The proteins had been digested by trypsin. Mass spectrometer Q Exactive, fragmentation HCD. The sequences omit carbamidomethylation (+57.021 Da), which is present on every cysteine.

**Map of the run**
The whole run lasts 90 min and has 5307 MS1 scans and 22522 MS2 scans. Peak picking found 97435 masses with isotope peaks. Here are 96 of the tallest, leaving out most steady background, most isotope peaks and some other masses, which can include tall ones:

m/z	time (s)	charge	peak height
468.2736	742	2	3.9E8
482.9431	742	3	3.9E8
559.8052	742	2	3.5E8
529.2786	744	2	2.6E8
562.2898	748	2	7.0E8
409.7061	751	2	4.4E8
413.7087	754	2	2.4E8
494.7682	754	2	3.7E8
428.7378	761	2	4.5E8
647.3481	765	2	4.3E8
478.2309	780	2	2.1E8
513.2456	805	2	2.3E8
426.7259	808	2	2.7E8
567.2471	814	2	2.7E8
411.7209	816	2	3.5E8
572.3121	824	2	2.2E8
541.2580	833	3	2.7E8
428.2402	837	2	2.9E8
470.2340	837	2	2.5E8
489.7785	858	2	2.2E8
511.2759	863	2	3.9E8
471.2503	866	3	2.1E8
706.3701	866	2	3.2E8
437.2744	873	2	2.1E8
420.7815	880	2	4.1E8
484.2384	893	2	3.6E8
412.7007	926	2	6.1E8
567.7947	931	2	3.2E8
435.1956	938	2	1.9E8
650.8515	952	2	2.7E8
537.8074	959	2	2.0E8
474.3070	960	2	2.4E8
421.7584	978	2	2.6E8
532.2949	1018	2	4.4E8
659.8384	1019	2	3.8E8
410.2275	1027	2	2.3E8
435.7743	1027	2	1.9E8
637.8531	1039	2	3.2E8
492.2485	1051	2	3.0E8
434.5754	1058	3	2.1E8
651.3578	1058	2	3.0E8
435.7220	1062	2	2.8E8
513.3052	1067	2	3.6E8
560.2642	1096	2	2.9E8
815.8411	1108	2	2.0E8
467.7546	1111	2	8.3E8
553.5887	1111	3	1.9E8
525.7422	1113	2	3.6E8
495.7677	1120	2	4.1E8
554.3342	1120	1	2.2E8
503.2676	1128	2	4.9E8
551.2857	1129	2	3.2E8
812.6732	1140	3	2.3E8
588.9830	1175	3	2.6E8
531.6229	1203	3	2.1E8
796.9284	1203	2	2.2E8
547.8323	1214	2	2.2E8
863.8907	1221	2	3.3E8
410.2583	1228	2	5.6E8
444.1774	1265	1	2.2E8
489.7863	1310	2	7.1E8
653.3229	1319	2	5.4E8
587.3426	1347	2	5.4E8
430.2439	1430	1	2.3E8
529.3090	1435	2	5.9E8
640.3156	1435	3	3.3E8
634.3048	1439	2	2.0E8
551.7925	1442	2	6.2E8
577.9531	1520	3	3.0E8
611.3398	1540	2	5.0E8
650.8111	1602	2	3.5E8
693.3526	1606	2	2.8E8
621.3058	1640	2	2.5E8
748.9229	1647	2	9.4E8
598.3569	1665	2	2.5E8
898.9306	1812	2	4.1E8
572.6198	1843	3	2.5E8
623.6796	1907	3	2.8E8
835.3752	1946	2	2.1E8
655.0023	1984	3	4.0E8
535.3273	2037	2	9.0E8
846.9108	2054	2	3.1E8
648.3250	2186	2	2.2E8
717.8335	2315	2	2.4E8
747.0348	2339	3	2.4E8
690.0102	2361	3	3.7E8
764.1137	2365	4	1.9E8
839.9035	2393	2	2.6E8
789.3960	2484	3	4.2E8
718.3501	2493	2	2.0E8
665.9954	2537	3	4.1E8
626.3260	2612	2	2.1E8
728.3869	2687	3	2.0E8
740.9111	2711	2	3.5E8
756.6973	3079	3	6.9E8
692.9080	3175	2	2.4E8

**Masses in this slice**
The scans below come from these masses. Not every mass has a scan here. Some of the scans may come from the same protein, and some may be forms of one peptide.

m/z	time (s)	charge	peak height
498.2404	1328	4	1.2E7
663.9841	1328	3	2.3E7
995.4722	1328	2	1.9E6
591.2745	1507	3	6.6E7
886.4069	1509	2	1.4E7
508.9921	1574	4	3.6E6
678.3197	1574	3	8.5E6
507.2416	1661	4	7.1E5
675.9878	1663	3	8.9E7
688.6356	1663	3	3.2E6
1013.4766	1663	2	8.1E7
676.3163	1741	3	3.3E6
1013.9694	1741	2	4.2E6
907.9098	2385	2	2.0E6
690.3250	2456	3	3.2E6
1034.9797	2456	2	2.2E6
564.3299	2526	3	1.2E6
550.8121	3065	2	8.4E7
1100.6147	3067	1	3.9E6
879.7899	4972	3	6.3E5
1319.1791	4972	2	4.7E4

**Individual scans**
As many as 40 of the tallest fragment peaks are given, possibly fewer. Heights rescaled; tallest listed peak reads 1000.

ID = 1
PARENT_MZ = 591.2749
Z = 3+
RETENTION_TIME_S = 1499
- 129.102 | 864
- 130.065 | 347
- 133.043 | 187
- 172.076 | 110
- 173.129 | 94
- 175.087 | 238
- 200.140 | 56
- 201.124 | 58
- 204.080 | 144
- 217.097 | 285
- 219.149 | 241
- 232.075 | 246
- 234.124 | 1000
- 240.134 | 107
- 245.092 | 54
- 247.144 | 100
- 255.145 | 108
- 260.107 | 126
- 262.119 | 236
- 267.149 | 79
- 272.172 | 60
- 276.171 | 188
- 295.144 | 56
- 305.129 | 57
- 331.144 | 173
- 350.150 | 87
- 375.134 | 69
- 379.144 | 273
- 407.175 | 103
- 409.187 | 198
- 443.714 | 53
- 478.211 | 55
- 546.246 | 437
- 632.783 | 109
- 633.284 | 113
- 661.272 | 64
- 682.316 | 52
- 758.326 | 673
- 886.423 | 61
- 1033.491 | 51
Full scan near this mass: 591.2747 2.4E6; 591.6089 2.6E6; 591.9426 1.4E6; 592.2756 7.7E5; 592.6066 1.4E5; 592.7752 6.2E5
Suggested sequence: NFFVCAFKPDGGCPR (0.99)
Explained peaks: 272.172 y2, 546.246 y5, 661.272 y6, 331.144 y6(2+), 758.326 y7, 886.423 y8, 443.714 y8(2+), 1033.491 y9, 632.783 y11(2+), 682.316 y12(2+), 262.119 b2, 409.187 b3, 255.145 y2-NH3, 245.092 b2-NH3, 234.124 a2, 204.080 int. CA-CO, 219.149 int. FV-CO, 232.075 int. CA, 247.144 int. FV, 260.107 int. VC, 267.149 int. FF-CO, 276.171 int. FK, 295.144 int. FF, 379.144 int. CAF, 407.175 int. FVC, 478.211 int. FVCA, 133.043 immonium C(cam), 633.284 y11(2+) isotope

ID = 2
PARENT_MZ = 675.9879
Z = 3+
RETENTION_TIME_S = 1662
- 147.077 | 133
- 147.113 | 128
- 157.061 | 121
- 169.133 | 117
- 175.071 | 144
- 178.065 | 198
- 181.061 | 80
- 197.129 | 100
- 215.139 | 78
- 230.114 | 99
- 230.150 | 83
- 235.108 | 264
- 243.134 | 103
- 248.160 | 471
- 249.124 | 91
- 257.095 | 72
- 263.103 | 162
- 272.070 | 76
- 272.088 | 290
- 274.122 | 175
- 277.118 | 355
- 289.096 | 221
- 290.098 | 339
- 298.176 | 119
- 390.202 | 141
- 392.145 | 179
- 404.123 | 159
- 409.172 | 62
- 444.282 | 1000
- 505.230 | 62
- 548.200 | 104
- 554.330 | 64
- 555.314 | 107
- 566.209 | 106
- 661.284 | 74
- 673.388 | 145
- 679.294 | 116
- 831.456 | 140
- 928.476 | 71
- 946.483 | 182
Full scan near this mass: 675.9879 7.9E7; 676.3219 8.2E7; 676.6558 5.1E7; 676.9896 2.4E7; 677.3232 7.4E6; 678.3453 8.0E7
Suggested sequence: SSDFELLCQDGTTQPVTK (0.99)
Explained peaks: 147.113 y1, 248.160 y2, 444.282 y4, 673.388 y6, 831.456 y8, 946.483 y9, 175.071 b2, 290.098 b3, 566.209 b5, 679.294 b6, 230.150 y2-H2O, 554.330 y5-H2O, 555.314 y5-NH3, 928.476 y9-H2O, 157.061 b2-H2O, 272.088 b3-H2O, 548.200 b5-H2O, 661.284 b6-H2O, 147.077 a2, 169.133 int. PV-CO, 197.129 int. PV, 215.139 int. EL-CO, 230.114 int. TQ, 235.108 int. DF-CO, 243.134 int. EL, 249.124 int. FE-CO, 263.103 int. DF, 274.122 int. LC, 277.118 int. FE, 289.096 int. CQ, 298.176 int. PVT, 390.202 int. FEL, 392.145 int. DFE, 404.123 int. CQD, 505.230 int. DFEL

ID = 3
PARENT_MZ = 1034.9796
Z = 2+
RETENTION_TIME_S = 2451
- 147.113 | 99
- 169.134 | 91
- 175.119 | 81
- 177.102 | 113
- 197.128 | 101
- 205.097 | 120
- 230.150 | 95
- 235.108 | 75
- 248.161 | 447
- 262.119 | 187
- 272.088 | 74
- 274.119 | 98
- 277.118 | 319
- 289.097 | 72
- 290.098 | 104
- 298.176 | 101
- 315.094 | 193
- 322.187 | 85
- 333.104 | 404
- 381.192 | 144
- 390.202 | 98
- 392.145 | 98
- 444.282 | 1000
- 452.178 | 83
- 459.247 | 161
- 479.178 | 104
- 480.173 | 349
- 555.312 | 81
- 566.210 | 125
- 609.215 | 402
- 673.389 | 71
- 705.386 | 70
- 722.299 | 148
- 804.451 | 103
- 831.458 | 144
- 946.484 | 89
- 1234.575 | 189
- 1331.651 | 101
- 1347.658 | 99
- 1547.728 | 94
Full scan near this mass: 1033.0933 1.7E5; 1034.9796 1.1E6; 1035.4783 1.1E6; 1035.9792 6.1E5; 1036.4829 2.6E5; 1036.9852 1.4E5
Against scan 2, the neutral mass is about 43.00 Da heavier. Recurring here: that scan's y1, y2, y4, y6, y8 and y9. Shifted by that mass: scan 2's b3 to 333.104, b5 to 609.215, b6 to 722.299.
Suggested sequence: [+43.0058]-SSDFELLCQDGTTQPVTK (0.90)
Explained peaks: 147.113 y1, 248.161 y2, 444.282 y4, 673.389 y6, 831.458 y8, 946.484 y9, 1234.575 y11, 1347.658 y12, 333.104 b3, 480.173 b4, 609.215 b5, 722.299 b6, 230.150 y2-H2O, 555.312 y5-NH3, 315.094 b3-H2O, 452.178 a4, 169.134 int. PV-CO, 197.128 int. PV, 274.119 int. LC, 277.118 int. FE, 289.097 int. CQ, 298.176 int. PVT, 390.202 int. FEL, 392.145 int. DFE, 479.178 int. SDFE

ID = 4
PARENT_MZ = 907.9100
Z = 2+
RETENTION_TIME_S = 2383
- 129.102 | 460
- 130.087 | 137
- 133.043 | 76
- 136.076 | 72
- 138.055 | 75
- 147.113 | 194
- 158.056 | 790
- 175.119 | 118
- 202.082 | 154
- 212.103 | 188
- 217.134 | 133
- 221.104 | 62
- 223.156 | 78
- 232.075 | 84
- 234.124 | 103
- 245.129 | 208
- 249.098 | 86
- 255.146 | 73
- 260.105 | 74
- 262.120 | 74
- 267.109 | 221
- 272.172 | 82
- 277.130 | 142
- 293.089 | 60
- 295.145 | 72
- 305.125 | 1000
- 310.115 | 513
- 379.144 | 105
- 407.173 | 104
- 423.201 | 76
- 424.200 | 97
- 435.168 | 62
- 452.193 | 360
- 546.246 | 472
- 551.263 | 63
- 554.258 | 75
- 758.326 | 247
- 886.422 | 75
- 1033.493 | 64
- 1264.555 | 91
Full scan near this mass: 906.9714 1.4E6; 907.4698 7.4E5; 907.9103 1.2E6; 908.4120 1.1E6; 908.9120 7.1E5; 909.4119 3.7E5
Against scan 1, the neutral mass is about 43.00 Da heavier. Recurring here: scan 1's y2, y5, y7, y8 and y9. Shifted by that mass: scan 1's b2 to 305.125, b3 to 452.193.
Suggested sequence: [+43.0058]-NFFVCAFKPDGGCPR (0.90)
Explained peaks: 175.119 y1, 272.172 y2, 546.246 y5, 758.326 y7, 886.422 y8, 1033.493 y9, 1264.555 y11, 158.056 b1, 305.125 b2, 452.193 b3, 551.263 b4, 255.146 y2-NH3, 435.168 b3-NH3, 277.130 a2, 424.200 a3, 232.075 int. CA, 260.105 int. VC, 295.145 int. FF, 379.144 int. CAF, 407.173 int. FVC, 133.043 immonium C(cam)

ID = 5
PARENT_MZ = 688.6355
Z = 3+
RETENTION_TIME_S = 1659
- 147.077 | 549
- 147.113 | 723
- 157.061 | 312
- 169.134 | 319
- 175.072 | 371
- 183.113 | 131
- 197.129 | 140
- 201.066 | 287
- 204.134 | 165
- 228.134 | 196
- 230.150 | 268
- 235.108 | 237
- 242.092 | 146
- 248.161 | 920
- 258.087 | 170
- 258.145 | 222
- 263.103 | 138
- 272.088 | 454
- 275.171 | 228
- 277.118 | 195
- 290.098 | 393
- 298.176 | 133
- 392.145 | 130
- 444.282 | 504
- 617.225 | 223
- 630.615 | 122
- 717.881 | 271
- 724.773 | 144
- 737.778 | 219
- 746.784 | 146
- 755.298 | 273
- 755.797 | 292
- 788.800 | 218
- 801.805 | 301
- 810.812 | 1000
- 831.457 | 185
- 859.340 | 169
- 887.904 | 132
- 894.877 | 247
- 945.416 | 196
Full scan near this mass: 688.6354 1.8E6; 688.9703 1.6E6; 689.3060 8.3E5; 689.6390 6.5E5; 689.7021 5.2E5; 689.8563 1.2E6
Suggested sequence: SSDFELLCQDGTTQPVTK with a calcium ion in place of two protons (+37.947 Da); the site is not settled (0.40)
Explained peaks: 147.113 y1, 248.161 y2, 444.282 y4, 831.457 y8, 887.904 y15(2+), 945.416 y16(2+), 630.615 y16(3+), 175.072 b2, 290.098 b3, 230.150 y2-H2O, 157.061 b2-H2O, 272.088 b3-H2O, 147.077 a2, 169.134 int. PV-CO, 197.129 int. PV, 235.108 int. DF-CO, 263.103 int. DF, 277.118 int. FE, 298.176 int. PVT, 392.145 int. DFE

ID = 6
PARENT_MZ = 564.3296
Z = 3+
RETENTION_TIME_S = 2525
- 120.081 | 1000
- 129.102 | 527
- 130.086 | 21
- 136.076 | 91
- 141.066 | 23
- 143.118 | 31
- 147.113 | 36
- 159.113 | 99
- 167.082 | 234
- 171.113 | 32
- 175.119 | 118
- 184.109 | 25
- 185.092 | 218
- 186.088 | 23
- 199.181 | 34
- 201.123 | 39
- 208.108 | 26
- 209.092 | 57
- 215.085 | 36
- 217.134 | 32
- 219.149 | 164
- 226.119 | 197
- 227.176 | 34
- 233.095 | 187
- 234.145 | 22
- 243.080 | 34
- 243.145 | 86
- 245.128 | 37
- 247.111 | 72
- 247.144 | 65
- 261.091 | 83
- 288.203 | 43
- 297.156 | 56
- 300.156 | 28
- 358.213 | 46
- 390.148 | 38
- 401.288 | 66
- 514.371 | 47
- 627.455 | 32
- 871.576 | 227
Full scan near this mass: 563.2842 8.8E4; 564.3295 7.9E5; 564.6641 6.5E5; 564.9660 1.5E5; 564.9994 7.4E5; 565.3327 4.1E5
Suggested sequence: EMFVANKPFLLLIR (0.99)
Explained peaks: 175.119 y1, 288.203 y2, 401.288 y3, 514.371 y4, 627.455 y5, 871.576 y7, 261.091 b2, 243.080 b2-H2O, 390.148 b3-H2O, 233.095 a2, 143.118 int. VA-CO, 171.113 int. VA, 186.088 int. AN, 199.181 int. LL-CO, 217.134 int. PF-CO, 219.149 int. FV-CO, 227.176 int. LL, 243.145 int. NK, 245.128 int. PF, 247.144 int. FV, 358.213 int. PFL, 120.081 immonium F

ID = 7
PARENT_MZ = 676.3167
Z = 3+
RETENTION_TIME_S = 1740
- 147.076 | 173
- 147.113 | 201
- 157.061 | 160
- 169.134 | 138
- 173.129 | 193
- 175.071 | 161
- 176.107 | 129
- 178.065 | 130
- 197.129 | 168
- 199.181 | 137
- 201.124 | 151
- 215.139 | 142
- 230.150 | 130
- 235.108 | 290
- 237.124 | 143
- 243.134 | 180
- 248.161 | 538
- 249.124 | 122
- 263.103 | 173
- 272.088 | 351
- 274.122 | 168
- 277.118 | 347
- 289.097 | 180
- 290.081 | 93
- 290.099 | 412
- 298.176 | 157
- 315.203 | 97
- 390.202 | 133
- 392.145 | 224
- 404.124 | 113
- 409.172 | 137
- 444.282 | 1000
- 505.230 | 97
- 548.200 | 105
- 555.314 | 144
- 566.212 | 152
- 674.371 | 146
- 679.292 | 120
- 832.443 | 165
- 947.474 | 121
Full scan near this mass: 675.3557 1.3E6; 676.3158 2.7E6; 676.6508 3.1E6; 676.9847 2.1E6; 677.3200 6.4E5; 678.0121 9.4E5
Relative to scan 2, this peptide measures about 0.99 Da heavier. Shared peaks include that scan's b2, b3, b5, b6, y1, y2 and y4. Shifted by that mass: scan 2's y6 to 674.371, y8 to 832.443, y9 to 947.474.
Suggested sequence: SSDFELLCQDGTTQ[+0.9840]PVTK (0.95)
Explained peaks: 147.113 y1, 248.161 y2, 444.282 y4, 674.371 y6, 832.443 y8, 947.474 y9, 175.071 b2, 290.099 b3, 566.212 b5, 679.292 b6, 230.150 y2-H2O, 555.314 y5-H2O, 157.061 b2-H2O, 272.088 b3-H2O, 548.200 b5-H2O, 147.076 a2, 169.134 int. PV-CO, 173.129 int. VT-CO, 197.129 int. PV, 201.124 int. VT, 215.139 int. EL-CO, 235.108 int. DF-CO, 243.134 int. EL, 249.124 int. FE-CO, 263.103 int. DF, 274.122 int. LC, 277.118 int. FE, 289.097 int. CQ, 298.176 int. PVT, 390.202 int. FEL, 392.145 int. DFE, 404.124 int. CQD, 505.230 int. DFEL

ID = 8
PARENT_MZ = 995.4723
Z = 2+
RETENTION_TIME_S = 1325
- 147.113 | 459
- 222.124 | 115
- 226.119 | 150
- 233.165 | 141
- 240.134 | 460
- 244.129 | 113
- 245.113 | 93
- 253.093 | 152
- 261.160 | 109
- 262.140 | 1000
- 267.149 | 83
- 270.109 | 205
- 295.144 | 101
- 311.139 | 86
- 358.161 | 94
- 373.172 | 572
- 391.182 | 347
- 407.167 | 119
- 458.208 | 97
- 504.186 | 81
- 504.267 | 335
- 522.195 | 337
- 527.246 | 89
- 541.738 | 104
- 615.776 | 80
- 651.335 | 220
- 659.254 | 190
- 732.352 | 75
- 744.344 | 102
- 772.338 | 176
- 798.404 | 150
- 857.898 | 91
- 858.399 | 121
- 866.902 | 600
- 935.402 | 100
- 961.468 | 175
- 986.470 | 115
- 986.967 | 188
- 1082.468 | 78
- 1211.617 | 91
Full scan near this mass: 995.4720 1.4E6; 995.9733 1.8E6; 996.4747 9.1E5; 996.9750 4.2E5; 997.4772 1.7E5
Suggested sequence: EKPGDHDHIYFFLEDK (0.99)
Explained peaks: 147.113 y1, 262.140 y2, 391.182 y3, 504.267 y4, 651.335 y5, 798.404 y6, 961.468 y7, 1211.617 y9, 732.352 y11(2+), 866.902 y14(2+), 527.246 b5, 244.129 y2-H2O, 245.113 y2-NH3, 373.172 y3-H2O, 857.898 y14-H2O(2+), 240.134 b2-H2O, 986.470 parent-H2O(2+), 986.967 parent-NH3(2+), 233.165 int. FL-CO, 253.093 int. DH, 261.160 int. FL, 267.149 int. FF-CO, 270.109 int. PGD, 295.144 int. FF, 311.139 int. YF, 358.161 int. LED, 407.167 int. PGDH, 458.208 int. YFF, 522.195 int. PGDHD, 659.254 int. PGDHDH, 858.399 y14-H2O(2+) isotope

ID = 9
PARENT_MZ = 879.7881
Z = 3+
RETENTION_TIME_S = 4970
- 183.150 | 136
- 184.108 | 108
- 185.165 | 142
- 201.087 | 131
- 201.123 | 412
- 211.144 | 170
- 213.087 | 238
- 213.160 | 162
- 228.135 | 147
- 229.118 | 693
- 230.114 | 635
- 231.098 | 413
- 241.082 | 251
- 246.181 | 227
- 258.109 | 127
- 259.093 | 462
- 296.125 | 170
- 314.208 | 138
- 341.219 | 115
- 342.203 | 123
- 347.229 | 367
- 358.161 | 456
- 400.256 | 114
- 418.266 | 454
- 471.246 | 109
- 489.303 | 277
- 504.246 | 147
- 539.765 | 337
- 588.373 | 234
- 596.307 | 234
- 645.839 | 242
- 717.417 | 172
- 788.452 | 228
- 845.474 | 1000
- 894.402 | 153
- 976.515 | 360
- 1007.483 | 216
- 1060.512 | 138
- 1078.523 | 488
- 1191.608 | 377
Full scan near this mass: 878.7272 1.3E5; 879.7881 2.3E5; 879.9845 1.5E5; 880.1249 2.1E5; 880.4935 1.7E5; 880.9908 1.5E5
Suggested sequence: GPGTSFEFALAIVEELMGAEVAATVK (0.99)
Explained peaks: 246.181 y2, 347.229 y3, 418.266 y4, 489.303 y5, 588.373 y6, 717.417 y7, 788.452 y8, 845.474 y9, 976.515 y10, 894.402 b9, 1007.483 b10, 1078.523 b11, 1191.608 b12, 400.256 y4-H2O, 201.123 y4-NH3(2+), 1060.512 b11-H2O, 184.108 a3, 185.165 int. IV-CO, 201.087 int. AE, 213.160 int. IV, 229.118 int. VE, 231.098 int. EE-CO, 241.082 int. EE-H2O, 258.109 int. GAE, 259.093 int. EE, 342.203 int. IVE, 358.161 int. VEE, 471.246 int. IVEE

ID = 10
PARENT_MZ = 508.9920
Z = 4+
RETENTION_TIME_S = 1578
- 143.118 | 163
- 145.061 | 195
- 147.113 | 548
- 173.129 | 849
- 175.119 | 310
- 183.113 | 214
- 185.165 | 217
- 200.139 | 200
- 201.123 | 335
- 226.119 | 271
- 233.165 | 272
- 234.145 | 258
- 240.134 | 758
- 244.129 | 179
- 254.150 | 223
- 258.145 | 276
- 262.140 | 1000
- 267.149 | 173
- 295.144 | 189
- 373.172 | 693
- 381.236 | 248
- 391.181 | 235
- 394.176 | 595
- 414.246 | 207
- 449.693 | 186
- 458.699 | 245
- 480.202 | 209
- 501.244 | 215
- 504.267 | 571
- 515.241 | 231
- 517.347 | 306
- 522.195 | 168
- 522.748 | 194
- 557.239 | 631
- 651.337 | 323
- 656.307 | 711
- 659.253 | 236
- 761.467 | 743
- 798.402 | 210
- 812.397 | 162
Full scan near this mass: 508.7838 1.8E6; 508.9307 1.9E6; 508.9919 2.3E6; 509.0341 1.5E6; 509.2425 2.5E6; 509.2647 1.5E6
Suggested sequence: no peptide assigned

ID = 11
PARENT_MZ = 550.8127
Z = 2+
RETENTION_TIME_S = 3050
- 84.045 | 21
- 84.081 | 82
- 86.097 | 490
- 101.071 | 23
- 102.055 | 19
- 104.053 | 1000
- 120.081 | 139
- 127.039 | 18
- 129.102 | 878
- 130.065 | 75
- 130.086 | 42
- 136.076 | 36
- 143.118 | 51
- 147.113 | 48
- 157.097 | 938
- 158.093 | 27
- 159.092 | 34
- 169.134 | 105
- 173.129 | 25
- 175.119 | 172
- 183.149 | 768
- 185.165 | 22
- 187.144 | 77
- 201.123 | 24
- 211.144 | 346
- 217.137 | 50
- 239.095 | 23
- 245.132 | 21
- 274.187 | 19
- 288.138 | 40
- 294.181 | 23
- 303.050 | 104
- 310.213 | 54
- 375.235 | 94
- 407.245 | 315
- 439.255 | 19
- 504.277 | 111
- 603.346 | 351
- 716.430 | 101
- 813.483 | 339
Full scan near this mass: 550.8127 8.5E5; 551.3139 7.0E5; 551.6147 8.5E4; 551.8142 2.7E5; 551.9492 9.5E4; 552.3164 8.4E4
Suggested sequence: [+43.0058]-LMPIVETVR (0.90)
Explained peaks: 175.119 y1, 274.187 y2, 375.235 y3, 504.277 y4, 603.346 y5, 716.430 y6, 813.483 y7, 407.245 y7(2+), 157.097 b1, 288.138 b2, 158.093 y1-NH3, 129.102 a1, 173.129 int. TV-CO, 183.149 int. PI-CO, 201.123 int. TV, 211.144 int. PI, 310.213 int. PIV, 439.255 int. PIVE, 84.045 immonium E-H2O, 86.097 immonium L/I, 102.055 immonium E, 104.053 immonium M

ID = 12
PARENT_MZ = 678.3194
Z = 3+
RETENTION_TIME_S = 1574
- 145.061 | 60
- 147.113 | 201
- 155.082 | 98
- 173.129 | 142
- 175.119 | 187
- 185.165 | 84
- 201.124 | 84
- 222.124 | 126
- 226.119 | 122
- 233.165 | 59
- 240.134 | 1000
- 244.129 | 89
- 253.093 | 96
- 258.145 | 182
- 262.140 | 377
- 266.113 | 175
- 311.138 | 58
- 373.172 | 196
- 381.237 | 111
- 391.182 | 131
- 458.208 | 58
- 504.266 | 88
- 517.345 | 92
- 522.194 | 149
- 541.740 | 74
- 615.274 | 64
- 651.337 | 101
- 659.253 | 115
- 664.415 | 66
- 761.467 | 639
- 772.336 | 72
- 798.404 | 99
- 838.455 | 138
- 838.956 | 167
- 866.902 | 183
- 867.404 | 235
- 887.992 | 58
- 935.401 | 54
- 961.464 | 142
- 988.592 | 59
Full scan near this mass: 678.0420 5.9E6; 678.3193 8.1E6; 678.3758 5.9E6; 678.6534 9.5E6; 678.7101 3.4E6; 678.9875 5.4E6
Suggested sequence: [+43.0058]-EKPGDHDHIYFFLEDK (0.35)
Explained peaks: 147.113 y1, 262.140 y2, 391.182 y3, 504.266 y4, 651.337 y5, 798.404 y6, 961.464 y7, 866.902 y14(2+), 244.129 y2-H2O, 373.172 y3-H2O, 935.401 b15-NH3(2+), 145.061 a1, 458.208 int. YFF, 522.194 int. PGDHD, 659.253 int. PGDHDH, 867.404 y14(2+) isotope

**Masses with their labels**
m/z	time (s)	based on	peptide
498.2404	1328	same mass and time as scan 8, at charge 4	EKPGDHDHIYFFLEDK
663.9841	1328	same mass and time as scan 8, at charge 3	EKPGDHDHIYFFLEDK
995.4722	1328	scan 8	EKPGDHDHIYFFLEDK
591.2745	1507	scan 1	NFFVCAFKPDGGCPR
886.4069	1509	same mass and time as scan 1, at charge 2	NFFVCAFKPDGGCPR
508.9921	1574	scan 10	not assigned
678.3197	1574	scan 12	[+43.0058]-EKPGDHDHIYFFLEDK (only a guess)
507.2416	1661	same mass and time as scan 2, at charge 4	SSDFELLCQDGTTQPVTK
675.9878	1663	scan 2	SSDFELLCQDGTTQPVTK
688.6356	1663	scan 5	SSDFELLCQDGTTQPVTK plus a calcium ion in place of two protons (+37.947 Da), site not determined (only a guess)
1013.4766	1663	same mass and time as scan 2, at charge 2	SSDFELLCQDGTTQPVTK
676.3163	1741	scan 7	SSDFELLCQDGTTQ[+0.9840]PVTK
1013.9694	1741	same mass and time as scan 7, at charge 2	SSDFELLCQDGTTQ[+0.9840]PVTK
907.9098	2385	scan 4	[+43.0058]-NFFVCAFKPDGGCPR
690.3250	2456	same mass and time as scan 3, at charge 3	[+43.0058]-SSDFELLCQDGTTQPVTK
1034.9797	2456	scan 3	[+43.0058]-SSDFELLCQDGTTQPVTK
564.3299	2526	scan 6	EMFVANKPFLLLIR
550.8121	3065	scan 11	[+43.0058]-LMPIVETVR
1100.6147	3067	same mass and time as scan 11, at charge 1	[+43.0058]-LMPIVETVR
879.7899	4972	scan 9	GPGTSFEFALAIVEELMGAEVAATVK
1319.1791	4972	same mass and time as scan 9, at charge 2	GPGTSFEFALAIVEELMGAEVAATVK